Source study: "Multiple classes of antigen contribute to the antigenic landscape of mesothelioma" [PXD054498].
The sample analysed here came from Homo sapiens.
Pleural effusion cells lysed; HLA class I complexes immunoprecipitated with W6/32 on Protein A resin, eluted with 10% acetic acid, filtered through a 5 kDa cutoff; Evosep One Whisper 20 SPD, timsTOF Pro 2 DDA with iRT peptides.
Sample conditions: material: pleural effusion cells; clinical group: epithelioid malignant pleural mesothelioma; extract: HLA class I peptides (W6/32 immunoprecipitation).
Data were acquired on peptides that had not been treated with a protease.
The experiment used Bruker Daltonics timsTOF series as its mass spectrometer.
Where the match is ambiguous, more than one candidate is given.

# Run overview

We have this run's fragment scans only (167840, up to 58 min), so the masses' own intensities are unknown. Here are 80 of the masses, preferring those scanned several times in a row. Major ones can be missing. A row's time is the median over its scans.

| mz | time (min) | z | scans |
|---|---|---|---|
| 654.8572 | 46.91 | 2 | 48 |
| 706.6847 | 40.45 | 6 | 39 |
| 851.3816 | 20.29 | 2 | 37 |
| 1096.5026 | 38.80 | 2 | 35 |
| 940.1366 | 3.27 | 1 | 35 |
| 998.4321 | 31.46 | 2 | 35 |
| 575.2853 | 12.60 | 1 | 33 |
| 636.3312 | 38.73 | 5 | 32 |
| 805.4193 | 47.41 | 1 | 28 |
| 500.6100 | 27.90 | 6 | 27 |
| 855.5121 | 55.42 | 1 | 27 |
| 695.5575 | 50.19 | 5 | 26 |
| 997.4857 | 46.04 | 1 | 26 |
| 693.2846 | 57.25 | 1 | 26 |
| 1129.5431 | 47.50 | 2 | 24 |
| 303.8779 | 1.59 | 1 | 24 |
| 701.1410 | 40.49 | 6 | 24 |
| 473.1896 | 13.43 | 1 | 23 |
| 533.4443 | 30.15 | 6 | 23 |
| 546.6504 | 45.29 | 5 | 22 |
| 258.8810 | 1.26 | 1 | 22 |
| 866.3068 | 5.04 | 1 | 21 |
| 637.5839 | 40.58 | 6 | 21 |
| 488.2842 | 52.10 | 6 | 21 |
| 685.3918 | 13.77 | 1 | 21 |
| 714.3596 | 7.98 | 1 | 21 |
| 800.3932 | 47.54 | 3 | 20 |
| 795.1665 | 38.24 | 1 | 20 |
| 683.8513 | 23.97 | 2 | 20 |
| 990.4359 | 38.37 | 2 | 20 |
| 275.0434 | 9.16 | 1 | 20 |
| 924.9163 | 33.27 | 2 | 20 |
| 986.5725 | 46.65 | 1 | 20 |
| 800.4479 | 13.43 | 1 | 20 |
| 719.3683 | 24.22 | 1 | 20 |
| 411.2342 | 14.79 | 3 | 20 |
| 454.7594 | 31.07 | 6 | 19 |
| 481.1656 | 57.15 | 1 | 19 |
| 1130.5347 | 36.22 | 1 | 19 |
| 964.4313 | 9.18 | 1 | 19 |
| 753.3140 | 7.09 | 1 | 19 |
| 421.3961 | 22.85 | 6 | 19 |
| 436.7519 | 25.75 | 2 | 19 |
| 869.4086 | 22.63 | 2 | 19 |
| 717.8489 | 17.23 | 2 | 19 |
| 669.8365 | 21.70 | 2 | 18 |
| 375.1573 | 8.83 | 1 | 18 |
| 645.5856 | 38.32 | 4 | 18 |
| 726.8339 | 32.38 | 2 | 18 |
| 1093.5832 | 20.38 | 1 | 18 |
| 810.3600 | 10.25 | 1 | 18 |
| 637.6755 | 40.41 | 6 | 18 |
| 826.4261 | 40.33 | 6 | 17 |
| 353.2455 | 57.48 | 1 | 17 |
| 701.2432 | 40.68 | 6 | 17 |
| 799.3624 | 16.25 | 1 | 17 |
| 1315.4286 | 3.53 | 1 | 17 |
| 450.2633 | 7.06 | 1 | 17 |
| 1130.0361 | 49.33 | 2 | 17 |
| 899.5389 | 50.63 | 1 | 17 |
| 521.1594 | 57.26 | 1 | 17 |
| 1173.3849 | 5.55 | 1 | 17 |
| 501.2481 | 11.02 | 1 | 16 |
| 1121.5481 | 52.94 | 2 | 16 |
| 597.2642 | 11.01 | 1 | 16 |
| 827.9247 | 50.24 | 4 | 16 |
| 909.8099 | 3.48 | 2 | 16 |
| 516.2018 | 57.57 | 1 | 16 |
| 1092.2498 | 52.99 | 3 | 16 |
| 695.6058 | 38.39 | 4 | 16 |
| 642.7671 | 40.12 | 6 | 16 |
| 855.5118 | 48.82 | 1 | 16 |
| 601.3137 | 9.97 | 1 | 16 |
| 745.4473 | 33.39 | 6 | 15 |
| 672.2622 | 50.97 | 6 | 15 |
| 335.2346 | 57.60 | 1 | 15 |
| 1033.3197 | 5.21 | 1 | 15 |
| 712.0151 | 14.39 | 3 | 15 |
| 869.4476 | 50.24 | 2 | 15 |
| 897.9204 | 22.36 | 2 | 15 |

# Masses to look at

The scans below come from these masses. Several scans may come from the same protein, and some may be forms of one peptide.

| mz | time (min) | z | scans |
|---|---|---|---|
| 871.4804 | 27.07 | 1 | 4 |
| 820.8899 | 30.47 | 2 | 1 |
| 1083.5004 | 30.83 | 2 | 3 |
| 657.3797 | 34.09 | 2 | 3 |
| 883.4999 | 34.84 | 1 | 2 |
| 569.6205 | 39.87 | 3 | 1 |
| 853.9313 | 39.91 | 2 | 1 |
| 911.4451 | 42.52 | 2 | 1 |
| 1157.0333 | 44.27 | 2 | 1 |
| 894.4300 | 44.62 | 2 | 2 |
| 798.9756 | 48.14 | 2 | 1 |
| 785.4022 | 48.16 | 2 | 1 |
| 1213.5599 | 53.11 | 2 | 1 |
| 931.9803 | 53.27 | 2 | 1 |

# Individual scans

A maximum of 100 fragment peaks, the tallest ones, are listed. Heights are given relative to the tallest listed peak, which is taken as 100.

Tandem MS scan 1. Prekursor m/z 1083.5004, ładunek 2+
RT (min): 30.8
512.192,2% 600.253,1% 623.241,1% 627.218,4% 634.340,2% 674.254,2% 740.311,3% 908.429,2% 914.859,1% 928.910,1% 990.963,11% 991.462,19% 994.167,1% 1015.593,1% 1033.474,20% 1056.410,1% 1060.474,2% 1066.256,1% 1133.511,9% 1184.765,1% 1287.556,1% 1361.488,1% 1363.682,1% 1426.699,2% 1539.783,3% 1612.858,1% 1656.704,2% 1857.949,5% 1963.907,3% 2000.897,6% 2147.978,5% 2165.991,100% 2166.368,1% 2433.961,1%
Sequence: GQPENNYKTTPPVLDSDGSF - fairly confident, 90%
Fragment annotation: 512.19 (y5), 623.24 (b6-NH3), 627.22 (y6), 740.31 (y7), 928.91 (b17(2+)), 990.96 (y18(2+)), 991.46 (y18(2+) M+1), 1033.47 (y10), 1133.51 (b10), 1363.68 (y13), 1426.70 (b13), 1539.78 (b14), 1963.91 (y18-NH3), 2000.90 (b19), 2165.99 (parent)

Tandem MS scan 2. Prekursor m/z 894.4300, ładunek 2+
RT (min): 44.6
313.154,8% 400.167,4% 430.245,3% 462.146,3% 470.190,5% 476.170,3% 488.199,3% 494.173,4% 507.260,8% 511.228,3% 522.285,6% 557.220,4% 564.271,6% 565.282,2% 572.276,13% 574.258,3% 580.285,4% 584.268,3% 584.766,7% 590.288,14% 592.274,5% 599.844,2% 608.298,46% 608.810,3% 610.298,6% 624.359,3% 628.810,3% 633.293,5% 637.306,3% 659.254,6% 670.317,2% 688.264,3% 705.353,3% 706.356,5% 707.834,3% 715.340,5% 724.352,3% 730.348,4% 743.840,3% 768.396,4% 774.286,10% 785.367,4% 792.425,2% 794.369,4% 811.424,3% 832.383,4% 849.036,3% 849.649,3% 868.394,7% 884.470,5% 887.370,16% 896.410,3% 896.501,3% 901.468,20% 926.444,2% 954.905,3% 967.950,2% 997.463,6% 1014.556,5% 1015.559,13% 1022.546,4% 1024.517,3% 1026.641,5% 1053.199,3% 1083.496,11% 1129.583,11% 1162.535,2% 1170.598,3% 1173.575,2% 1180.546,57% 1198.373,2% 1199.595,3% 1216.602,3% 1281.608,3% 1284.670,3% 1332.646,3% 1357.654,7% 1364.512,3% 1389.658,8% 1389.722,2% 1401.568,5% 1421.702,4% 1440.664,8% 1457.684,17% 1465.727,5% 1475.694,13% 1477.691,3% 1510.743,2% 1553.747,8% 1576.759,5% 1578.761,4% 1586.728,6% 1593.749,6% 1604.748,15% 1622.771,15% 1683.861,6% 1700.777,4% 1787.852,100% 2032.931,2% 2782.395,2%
Sequence: NYKTTPPVLDSDGSFF - confident, 99%
Fragment annotation: 313.15 (y2), 507.26 (b4), 522.29 (int. PPVLD), 565.28 (b10(2+)), 590.29 (b5-H2O), 608.30 (b5), 608.81 (b11(2+)), 659.25 (y6), 705.35 (b6), 774.29 (y7), 785.37 (b7-NH3), 884.47 (b8-NH3), 887.37 (y8), 901.47 (b8), 1014.56 (b9), 1083.50 (y10), 1129.58 (b10), 1162.54 (y11-H2O), 1180.55 (y11), 1199.60 (b11-NH3), 1216.60 (b11), 1281.61 (y12), 1457.68 (b14-H2O), 1475.69 (b14), 1510.74 (y14), 1604.75 (b15-H2O), 1622.77 (b15), 1787.85 (parent)

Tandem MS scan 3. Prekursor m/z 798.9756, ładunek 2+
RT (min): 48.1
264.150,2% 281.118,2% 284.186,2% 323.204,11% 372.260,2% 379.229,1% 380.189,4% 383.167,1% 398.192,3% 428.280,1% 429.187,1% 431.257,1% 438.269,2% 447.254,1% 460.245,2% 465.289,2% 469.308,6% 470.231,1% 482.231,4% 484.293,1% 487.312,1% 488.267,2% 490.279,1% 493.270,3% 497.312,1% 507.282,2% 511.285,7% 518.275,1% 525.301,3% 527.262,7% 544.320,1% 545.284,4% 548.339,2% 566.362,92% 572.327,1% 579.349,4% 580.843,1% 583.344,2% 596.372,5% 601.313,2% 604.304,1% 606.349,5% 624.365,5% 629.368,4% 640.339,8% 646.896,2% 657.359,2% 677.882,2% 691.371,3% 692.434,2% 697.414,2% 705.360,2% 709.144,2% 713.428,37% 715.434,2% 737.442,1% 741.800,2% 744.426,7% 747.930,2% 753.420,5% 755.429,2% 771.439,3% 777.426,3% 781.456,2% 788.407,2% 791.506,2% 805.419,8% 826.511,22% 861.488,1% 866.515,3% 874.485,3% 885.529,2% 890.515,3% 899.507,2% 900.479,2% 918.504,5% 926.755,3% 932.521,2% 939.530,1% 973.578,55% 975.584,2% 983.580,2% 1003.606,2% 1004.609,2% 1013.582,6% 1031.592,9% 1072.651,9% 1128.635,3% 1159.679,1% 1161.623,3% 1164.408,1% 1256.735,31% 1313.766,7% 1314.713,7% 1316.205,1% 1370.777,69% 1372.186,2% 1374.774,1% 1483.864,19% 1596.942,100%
Sequence: LLGGPSVFLFPPKPK - confident, 99%
Fragment annotation: 323.20 (b4-H2O), 372.26 (y3), 438.27 (b5), 447.25 (int. SVFL), 469.31 (y4), 497.31 (a6), 507.28 (b6-H2O), 525.30 (b6), 566.36 (y5), 596.37 (a7), 606.35 (b7-H2O), 624.37 (b7), 691.37 (int. PSVFLF), 713.43 (y6), 753.42 (b8-H2O), 771.44 (b8), 826.51 (y7), 866.52 (b9-H2O), 973.58 (y8), 1003.61 (a10), 1004.61 (a10 M+1), 1013.58 (b10-H2O), 1031.59 (b10), 1072.65 (y9), 1128.64 (b11), 1159.68 (y10), 1256.74 (y11), 1313.77 (y12), 1370.78 (y13), 1483.86 (y14), 1596.94 (parent)

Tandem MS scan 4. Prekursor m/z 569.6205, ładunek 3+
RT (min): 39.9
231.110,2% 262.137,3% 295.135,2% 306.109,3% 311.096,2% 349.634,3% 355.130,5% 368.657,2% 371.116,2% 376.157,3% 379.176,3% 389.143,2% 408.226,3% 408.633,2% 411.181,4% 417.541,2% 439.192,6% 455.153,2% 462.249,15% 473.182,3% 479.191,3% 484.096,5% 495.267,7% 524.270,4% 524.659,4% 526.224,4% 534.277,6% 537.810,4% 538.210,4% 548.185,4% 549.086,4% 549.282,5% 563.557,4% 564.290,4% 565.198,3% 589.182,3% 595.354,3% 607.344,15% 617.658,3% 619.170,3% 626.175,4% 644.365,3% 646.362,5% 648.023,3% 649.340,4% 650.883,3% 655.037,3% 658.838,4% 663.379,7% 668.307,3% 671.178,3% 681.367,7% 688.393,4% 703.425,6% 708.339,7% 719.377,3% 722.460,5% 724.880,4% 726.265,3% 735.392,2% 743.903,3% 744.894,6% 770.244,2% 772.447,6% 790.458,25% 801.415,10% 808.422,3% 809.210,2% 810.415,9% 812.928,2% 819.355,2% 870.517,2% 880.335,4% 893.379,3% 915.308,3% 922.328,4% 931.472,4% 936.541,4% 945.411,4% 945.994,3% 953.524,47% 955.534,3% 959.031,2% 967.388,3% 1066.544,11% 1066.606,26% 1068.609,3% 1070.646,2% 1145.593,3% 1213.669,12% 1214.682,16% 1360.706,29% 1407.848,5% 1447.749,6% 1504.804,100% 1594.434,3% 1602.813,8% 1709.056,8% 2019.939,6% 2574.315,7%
Sequence: SDGSFFLYSKLTVDK - confident, 99%
Fragment annotation: 262.14 (y2), 408.23 (int. FFL), 439.19 (int. GSFF), 462.25 (y4), 607.34 (y10(2+)), 703.43 (y6), 743.90 (y13-H2O(2+)), 772.45 (y7-H2O), 790.46 (y7), 801.42 (y14-H2O(2+)), 810.42 (y14(2+)), 953.52 (y8), 1066.61 (y9), 1213.67 (y10), 1214.68 (y10 M+1), 1360.71 (y11), 1447.75 (y12), 1504.80 (y13), 1602.81 (y14-NH3)

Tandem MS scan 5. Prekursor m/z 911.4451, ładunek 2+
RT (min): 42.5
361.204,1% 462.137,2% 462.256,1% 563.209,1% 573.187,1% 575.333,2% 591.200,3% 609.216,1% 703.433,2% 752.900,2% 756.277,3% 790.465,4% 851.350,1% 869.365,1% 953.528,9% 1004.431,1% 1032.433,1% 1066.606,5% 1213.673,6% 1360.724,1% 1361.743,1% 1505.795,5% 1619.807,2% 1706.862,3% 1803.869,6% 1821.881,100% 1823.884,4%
Compared with scan 4, this peptide measures about 115.04 Da heavier. Shared peaks include scan 4's y4, y6, y7, y8, y9, y10 and y11. Moved by the same mass: that scan's y13 to 1619.81 (y14 here).
Sequence: DSDGSFFLYSKLTVDK - confident, 99%
Fragment annotation: 361.20 (y3), 462.14 (b5), 462.26 (y4), 575.33 (y5), 591.20 (b6-H2O), 609.22 (b6), 703.43 (y6), 752.90 (y13(2+)), 756.28 (b7), 790.47 (y7), 851.35 (b8-H2O), 869.37 (b8), 953.53 (y8), 1004.43 (a9), 1032.43 (b9), 1066.61 (y9), 1213.67 (y10), 1360.72 (y11), 1361.74 (y11 M+1), 1619.81 (y14), 1706.86 (y15), 1821.88 (parent)

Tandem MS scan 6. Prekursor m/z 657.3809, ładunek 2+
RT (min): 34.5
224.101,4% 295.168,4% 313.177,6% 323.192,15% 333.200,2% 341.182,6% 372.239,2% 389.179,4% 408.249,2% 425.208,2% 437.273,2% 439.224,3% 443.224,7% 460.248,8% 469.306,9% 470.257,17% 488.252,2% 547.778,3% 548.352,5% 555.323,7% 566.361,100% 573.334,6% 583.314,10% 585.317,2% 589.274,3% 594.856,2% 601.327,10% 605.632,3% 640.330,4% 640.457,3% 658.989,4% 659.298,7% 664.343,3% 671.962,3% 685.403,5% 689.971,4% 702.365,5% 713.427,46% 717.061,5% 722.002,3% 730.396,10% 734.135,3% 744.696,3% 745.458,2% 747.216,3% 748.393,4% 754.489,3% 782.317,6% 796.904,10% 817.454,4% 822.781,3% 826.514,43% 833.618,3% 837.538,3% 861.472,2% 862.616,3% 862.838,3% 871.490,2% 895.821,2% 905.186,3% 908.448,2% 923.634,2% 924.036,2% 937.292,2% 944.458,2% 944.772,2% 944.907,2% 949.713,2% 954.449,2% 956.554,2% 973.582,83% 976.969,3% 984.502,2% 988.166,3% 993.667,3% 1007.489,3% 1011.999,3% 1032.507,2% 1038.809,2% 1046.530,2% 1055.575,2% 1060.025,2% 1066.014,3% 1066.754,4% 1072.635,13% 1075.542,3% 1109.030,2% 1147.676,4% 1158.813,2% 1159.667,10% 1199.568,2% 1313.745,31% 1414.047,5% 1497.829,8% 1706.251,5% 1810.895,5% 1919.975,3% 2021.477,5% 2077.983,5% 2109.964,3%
Compared with scan 3, this peptide measures about 283.19 Da lighter. Recurring here: that scan's y4, y5, y6, y7, y8, y9 and y10. Moved by the same mass: that scan's b7 to 341.18 (b4 here), b8 to 488.25 (b5 here), b10 to 748.39 (b7 here).
Sequence: GPSVFLFPPKPK - confident, 99%
Fragment annotation: 224.10 (b3-H2O), 341.18 (b4), 460.25 (a5), 469.31 (y4), 488.25 (b5), 566.36 (y5), 573.33 (a6), 583.31 (b6-H2O), 601.33 (b6), 713.43 (y6), 730.40 (b7-H2O), 748.39 (b7), 826.51 (y7), 956.55 (y8-NH3), 973.58 (y8), 1072.64 (y9), 1159.67 (y10), 1313.75 (parent)

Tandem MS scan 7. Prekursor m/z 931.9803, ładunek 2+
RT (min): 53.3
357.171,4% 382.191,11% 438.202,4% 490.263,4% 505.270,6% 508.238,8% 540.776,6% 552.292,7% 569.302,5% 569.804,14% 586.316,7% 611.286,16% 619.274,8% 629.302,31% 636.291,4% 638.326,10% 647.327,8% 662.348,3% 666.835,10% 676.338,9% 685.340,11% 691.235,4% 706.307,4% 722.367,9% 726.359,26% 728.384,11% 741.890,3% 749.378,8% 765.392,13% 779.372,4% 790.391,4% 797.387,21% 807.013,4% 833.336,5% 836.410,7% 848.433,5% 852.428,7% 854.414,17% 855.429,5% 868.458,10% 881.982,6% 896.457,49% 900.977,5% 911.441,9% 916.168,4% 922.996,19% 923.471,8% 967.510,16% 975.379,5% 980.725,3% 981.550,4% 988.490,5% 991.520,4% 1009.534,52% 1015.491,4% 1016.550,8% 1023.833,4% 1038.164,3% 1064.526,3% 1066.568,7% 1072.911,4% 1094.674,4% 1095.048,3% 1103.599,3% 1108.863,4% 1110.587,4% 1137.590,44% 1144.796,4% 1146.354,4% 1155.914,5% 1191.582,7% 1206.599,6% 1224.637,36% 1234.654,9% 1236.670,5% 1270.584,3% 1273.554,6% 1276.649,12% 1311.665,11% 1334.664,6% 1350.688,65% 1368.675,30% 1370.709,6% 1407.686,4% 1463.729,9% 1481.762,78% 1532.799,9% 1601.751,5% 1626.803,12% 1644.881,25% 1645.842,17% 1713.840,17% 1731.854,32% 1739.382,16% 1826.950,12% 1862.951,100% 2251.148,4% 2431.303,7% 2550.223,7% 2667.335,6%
Sequence: SGVHTFPAVLQSSGLYSL - confident, 99%
Fragment annotation: 382.19 (y3), 505.27 (b10(2+)), 552.29 (y5), 569.30 (b11(2+)), 611.29 (b6-H2O), 629.30 (b6), 647.33 (b13-H2O(2+)), 676.34 (b14-NH3(2+)), 726.36 (b7), 779.37 (b8-H2O), 797.39 (b8), 836.41 (y8-H2O), 854.41 (y8), 855.43 (y8 M+1), 868.46 (a9), 896.46 (b9), 923.00 (parent-H2O(2+)), 923.47 (parent-NH3(2+)), 967.51 (y9), 981.55 (a10), 991.52 (b10-H2O), 1009.53 (b10), 1066.57 (y10), 1137.59 (b11), 1206.60 (b12-H2O), 1224.64 (b12), 1234.65 (y12), 1311.67 (b13), 1350.69 (b14-H2O), 1368.68 (b14), 1463.73 (b15-H2O), 1481.76 (b15), 1626.80 (b16-H2O), 1713.84 (b17-H2O), 1731.85 (b17), 1862.95 (parent)

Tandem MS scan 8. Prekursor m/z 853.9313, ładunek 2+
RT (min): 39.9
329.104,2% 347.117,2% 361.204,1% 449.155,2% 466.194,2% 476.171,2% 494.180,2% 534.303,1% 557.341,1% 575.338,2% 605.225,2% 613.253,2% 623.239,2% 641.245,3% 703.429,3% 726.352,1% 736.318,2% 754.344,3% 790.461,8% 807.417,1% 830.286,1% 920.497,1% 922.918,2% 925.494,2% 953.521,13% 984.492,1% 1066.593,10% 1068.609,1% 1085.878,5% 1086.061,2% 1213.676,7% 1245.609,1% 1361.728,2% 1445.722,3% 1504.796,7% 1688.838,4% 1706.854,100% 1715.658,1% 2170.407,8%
The same neutral mass as scan 4, at another charge and at about the same time. The peaks in common include scan 4's y6, y7, y8, y9, y10 and y13.
Sequence: SDGSFFLYSKLTVDK - confident, 99%
Fragment annotation: 329.10 (b4-H2O), 347.12 (b4), 361.20 (y3), 466.19 (a5), 476.17 (b5-H2O), 494.18 (b5), 575.34 (y5), 613.25 (a6), 623.24 (b6-H2O), 641.25 (b6), 703.43 (y6), 736.32 (b7-H2O), 754.34 (b7), 790.46 (y7), 953.52 (y8), 1066.59 (y9), 1213.68 (y10), 1245.61 (b11), 1445.72 (b13), 1504.80 (y13), 1706.85 (parent)

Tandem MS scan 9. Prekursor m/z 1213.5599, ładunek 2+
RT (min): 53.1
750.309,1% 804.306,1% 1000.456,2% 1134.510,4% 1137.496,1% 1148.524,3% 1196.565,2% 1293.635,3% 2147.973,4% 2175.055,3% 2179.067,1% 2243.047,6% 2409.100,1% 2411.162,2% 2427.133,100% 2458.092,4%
Sequence: GQPENNYKTTPPVLDSDGSFFL - tentative, 60% or other - tentative, 40%
Fragment annotation: 1000.46 (y9), 1196.57 (y11), 1293.64 (y12), 2147.97 (b20)

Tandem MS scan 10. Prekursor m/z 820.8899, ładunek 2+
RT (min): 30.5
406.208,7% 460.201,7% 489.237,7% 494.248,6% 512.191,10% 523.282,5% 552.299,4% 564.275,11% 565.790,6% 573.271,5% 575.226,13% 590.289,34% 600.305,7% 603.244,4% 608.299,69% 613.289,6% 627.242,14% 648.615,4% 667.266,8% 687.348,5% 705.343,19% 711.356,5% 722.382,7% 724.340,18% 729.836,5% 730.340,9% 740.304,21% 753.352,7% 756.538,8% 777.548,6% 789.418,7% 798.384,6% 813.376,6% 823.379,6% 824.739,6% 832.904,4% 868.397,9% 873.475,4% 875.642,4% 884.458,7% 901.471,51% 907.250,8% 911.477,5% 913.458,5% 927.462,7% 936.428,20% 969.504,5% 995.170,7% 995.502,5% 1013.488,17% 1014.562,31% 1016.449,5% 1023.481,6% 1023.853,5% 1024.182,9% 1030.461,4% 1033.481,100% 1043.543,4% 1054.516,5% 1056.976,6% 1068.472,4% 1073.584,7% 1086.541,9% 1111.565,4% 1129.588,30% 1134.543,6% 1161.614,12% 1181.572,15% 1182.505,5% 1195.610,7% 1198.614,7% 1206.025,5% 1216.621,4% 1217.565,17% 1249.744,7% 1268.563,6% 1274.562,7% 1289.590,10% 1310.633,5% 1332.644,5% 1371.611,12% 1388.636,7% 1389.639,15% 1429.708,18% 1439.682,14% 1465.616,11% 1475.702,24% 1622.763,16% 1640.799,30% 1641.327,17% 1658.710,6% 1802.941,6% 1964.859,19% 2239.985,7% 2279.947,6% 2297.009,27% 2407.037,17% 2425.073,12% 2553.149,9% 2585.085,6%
Relative to scan 2, the neutral mass is about 147.08 Da lighter. Recurring here: scan 2's b5, b6, b8, b9, b10, b11 and b14. Moved by the same mass: that scan's y8 to 740.30 (y7 here), y10 to 936.43 (y9 here), y11 to 1033.48 (y10 here), y12 to 1134.54 (y11 here).
Sequence: NYKTTPPVLDSDGSF - confident, 99%
Fragment annotation: 406.21 (b3), 489.24 (b4-H2O), 512.19 (y5), 590.29 (b5-H2O), 600.31 (b11-NH3(2+)), 608.30 (b5), 627.24 (y6), 687.35 (b6-H2O), 705.34 (b6), 729.84 (b14-NH3(2+)), 730.34 (b14-NH3(2+) M+1), 740.30 (y7), 873.48 (a8), 884.46 (b8-NH3), 901.47 (b8), 936.43 (y9), 1014.56 (b9), 1033.48 (y10), 1111.57 (b10-H2O), 1129.59 (b10), 1134.54 (y11), 1198.61 (b11-H2O), 1216.62 (b11), 1217.57 (y12-H2O), 1371.61 (b13-NH3), 1388.64 (b13), 1475.70 (b14)

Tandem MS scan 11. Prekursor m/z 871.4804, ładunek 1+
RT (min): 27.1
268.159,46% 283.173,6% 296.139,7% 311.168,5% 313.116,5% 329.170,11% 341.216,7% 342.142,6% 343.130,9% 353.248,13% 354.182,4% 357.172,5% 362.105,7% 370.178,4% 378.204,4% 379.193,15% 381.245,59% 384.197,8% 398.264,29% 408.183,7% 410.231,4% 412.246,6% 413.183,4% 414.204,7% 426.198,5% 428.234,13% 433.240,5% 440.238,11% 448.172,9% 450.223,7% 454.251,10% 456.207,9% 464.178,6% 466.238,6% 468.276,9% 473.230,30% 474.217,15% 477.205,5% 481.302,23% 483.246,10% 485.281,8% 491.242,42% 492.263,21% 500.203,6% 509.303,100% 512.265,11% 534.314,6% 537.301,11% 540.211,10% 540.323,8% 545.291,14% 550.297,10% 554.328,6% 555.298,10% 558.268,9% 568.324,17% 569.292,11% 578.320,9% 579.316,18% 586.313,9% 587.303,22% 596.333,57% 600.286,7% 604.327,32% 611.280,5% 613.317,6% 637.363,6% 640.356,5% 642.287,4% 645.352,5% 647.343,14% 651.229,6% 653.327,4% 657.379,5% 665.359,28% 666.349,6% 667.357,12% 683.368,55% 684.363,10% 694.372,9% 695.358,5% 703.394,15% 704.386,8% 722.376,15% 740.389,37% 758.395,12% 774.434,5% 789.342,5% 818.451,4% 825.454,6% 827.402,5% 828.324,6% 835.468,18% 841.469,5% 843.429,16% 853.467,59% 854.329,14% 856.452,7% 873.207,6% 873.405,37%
Sequence: PAVLQSSGL - confident, 99%
Fragment annotation: 268.16 (b3), 341.22 (int. VLQ), 353.25 (a4), 381.25 (b4), 412.25 (int. AVLQ), 473.23 (y5-H2O), 474.22 (y5-NH3), 491.24 (y5), 509.30 (b5), 578.32 (b6-H2O), 579.32 (b6-NH3), 586.31 (y6-H2O), 587.30 (y6-NH3), 596.33 (b6), 604.33 (y6), 665.36 (b7-H2O), 666.35 (b7-NH3), 683.37 (b7), 684.36 (b7 M+1), 703.39 (y7), 704.39 (y7 M+1), 722.38 (b8-H2O), 740.39 (b8), 774.43 (y8), 853.47 (parent-H2O)

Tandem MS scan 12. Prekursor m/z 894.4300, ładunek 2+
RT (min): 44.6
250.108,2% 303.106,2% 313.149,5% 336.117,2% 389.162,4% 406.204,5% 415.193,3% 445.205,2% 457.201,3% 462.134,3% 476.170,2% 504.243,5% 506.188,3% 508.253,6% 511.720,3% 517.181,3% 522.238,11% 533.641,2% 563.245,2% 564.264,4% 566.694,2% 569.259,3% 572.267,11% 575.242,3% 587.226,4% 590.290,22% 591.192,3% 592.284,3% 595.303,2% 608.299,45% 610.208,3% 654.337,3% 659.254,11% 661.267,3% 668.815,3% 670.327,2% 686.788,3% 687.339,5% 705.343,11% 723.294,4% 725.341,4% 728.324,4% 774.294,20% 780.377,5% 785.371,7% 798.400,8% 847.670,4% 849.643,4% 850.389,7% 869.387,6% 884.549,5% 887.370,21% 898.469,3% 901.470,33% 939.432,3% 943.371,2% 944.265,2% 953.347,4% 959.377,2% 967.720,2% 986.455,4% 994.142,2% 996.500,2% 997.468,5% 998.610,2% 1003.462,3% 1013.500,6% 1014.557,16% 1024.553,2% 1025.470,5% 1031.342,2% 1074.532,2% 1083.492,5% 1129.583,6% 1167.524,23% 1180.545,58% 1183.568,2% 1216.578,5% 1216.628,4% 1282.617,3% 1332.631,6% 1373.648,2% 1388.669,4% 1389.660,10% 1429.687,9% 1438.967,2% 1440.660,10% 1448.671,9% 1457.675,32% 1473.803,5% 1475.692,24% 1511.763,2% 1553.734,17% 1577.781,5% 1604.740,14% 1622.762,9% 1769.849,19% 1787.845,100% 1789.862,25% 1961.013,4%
The same precursor as scan 2 and at about the same time. Recurring here: scan 2's b14, b15, y2, y6, y7, y8, y10 and y11.
Sequence: NYKTTPPVLDSDGSFF - confident, 99%
Fragment annotation: 313.15 (y2), 406.20 (b3), 457.20 (y4), 590.29 (b5-H2O), 608.30 (b5), 659.25 (y6), 687.34 (b6-H2O), 705.34 (b6), 774.29 (y7), 785.37 (b7-NH3), 887.37 (y8), 901.47 (b8), 986.46 (y9), 1014.56 (b9), 1083.49 (y10), 1129.58 (b10), 1180.55 (y11), 1216.63 (b11), 1388.67 (b13), 1457.68 (b14-H2O), 1475.69 (b14), 1604.74 (b15-H2O), 1622.76 (b15), 1787.85 (parent)

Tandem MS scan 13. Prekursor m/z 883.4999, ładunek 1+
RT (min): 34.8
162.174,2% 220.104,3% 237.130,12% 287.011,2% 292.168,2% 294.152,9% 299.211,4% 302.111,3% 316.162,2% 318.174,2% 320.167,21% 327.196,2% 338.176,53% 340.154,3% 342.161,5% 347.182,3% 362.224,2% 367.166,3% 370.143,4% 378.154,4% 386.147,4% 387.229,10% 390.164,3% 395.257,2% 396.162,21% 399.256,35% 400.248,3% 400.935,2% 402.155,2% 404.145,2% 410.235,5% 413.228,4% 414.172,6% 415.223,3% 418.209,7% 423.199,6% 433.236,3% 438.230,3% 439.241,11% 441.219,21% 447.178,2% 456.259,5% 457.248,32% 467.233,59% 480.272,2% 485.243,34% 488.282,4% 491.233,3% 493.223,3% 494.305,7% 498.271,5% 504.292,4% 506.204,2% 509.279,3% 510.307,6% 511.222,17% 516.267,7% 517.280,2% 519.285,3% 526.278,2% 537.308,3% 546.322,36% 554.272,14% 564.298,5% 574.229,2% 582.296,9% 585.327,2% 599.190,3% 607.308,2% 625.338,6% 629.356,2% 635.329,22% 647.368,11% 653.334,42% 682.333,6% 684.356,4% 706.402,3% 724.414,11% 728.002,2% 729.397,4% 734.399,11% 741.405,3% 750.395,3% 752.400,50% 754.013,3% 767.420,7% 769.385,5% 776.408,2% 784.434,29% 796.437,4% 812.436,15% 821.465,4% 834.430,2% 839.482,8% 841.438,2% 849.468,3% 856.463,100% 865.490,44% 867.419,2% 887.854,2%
Sequence: VHTFPAVL - confident, 99%
Fragment annotation: 237.13 (b2), 316.16 (int. FPA), 338.18 (b3), 399.26 (y4), 415.22 (int. FPAV), 457.25 (a4), 467.23 (b4-H2O), 485.24 (b4), 546.32 (y5), 582.30 (b5), 625.34 (a6), 629.36 (y6-H2O), 635.33 (b6-H2O), 647.37 (y6), 653.33 (b6), 724.41 (a7), 734.40 (b7-H2O), 752.40 (b7), 784.43 (y7), 865.49 (parent-H2O)

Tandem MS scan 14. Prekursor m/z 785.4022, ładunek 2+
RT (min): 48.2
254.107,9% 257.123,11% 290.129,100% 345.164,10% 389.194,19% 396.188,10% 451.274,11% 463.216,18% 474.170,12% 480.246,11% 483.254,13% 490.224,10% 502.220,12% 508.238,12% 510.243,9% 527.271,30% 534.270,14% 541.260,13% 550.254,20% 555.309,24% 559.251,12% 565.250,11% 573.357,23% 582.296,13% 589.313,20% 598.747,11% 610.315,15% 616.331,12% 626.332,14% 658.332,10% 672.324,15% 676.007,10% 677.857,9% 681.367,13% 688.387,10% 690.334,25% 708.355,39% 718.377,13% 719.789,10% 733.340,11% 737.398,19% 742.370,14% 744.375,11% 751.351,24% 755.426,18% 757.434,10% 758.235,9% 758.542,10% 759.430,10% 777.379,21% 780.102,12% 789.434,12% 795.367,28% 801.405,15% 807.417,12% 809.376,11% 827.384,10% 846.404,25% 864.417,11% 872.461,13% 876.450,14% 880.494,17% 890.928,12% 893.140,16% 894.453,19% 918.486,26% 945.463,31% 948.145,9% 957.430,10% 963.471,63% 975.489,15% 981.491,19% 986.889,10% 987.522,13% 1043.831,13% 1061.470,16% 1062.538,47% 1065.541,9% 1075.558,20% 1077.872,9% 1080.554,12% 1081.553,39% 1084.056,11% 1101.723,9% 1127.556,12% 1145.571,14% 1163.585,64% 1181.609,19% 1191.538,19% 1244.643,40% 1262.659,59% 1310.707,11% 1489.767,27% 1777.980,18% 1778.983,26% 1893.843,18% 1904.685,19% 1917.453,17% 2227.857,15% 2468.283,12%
Sequence: SSGLYSLSSVVTVPSS - confident, 99%
Fragment annotation: 290.13 (y3), 345.16 (b4), 389.19 (y4), 480.25 (a5), 490.22 (b5-H2O), 508.24 (b5), 589.31 (y6), 688.39 (y7), 690.33 (b7-H2O), 708.36 (b7), 757.43 (y8-H2O), 777.38 (b8-H2O), 795.37 (b8), 864.42 (b9-H2O), 963.47 (b10-H2O), 981.49 (b10), 1062.54 (y11), 1080.55 (b11), 1163.59 (b12-H2O), 1181.61 (b12), 1262.66 (b13-H2O)

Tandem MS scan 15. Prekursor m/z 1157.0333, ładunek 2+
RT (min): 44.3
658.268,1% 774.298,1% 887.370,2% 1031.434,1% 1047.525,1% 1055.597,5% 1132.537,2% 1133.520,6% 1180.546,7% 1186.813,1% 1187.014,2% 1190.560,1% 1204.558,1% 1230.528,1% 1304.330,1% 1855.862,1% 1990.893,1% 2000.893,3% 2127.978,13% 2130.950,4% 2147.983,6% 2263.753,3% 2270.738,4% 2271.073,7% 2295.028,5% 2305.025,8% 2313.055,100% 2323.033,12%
Against scan 1, this peptide measures about 147.07 Da heavier. The peaks in common include scan 1's b10 and b19. Moved by the same mass: scan 1's y6 to 774.30 (y7 here), y7 to 887.37 (y8 here), y10 to 1180.55 (y11 here).
Sequence: GQPENNYKTTPPVLDSDGSFF - fairly confident, 90%
Fragment annotation: 774.30 (y7), 887.37 (y8), 1133.52 (b10), 1180.55 (y11), 2000.89 (b19), 2127.98 (y19), 2130.95 (b20-NH3), 2147.98 (b20), 2313.06 (parent)

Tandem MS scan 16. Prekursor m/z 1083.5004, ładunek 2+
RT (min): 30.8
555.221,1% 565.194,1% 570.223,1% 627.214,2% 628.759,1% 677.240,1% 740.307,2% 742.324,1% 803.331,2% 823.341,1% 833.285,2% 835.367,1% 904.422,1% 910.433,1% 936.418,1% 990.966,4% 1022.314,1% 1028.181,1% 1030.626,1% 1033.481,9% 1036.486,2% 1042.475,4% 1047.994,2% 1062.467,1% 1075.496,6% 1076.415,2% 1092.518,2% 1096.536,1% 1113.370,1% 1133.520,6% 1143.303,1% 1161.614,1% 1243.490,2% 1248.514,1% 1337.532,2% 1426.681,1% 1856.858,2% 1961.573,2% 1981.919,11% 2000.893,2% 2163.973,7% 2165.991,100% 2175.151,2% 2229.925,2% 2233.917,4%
Same precursor as scan 1 and at about the same time. The peaks in common include scan 1's b10, b13, b19, y6, y7, y10 and y18(2+).
Sequence: GQPENNYKTTPPVLDSDGSF - fairly confident, 90%
Fragment annotation: 627.21 (y6), 740.31 (y7), 803.33 (b7), 936.42 (y9), 990.97 (y18(2+)), 1033.48 (y10), 1133.52 (b10), 1426.68 (b13), 1856.86 (b17), 2000.89 (b19), 2165.99 (parent)

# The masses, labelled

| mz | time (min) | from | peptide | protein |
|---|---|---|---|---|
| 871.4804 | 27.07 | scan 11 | PAVLQSSGL | Immunoglobulin gamma-1 heavy chain (P0DOX5) (or a close relative) |
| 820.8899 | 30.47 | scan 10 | NYKTTPPVLDSDGSF | Immunoglobulin gamma-1 heavy chain (P0DOX5) (or a close relative) |
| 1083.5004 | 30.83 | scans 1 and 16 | GQPENNYKTTPPVLDSDGSF | Immunoglobulin gamma-1 heavy chain (P0DOX5) (or a close relative) |
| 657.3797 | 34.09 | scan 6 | GPSVFLFPPKPK | Immunoglobulin gamma-1 heavy chain (P0DOX5) (or a close relative) |
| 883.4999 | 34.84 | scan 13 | VHTFPAVL | Immunoglobulin gamma-1 heavy chain (P0DOX5) (or a close relative) |
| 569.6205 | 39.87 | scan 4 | SDGSFFLYSKLTVDK | Immunoglobulin gamma-1 heavy chain (P0DOX5) (or a close relative) |
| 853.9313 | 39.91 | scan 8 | SDGSFFLYSKLTVDK | Immunoglobulin gamma-1 heavy chain (P0DOX5) (or a close relative) |
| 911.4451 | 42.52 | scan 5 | DSDGSFFLYSKLTVDK | Immunoglobulin gamma-1 heavy chain (P0DOX5) (or a close relative) |
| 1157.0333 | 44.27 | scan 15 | GQPENNYKTTPPVLDSDGSFF | Immunoglobulin gamma-1 heavy chain (P0DOX5) (or a close relative) |
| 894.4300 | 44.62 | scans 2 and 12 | NYKTTPPVLDSDGSFF | Immunoglobulin gamma-1 heavy chain (P0DOX5) (or a close relative) |
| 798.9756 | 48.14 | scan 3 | LLGGPSVFLFPPKPK | Immunoglobulin gamma-1 heavy chain (P0DOX5) (or a close relative) |
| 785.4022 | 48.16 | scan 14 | SSGLYSLSSVVTVPSS | Immunoglobulin gamma-1 heavy chain (P0DOX5) (or a close relative) |
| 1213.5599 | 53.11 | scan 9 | GQPENNYKTTPPVLDSDGSFFL (uncertain) | Immunoglobulin gamma-1 heavy chain (P0DOX5) (or a close relative), if the peptide is right |
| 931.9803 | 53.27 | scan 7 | SGVHTFPAVLQSSGLYSL | Immunoglobulin gamma-1 heavy chain (P0DOX5) (or a close relative) |

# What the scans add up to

- Scans 1, 2, 3, 4, 5, 6, 7, 8, 10, 11, 12, 13, 14, 15 and 16: 12 peptides of Immunoglobulin gamma-1 heavy chain (P0DOX5). These scans cover residues 167-193, 236-250 and 387-416 of its 449 residues. Each could also come from a close relative. Scan 9 may belong here too.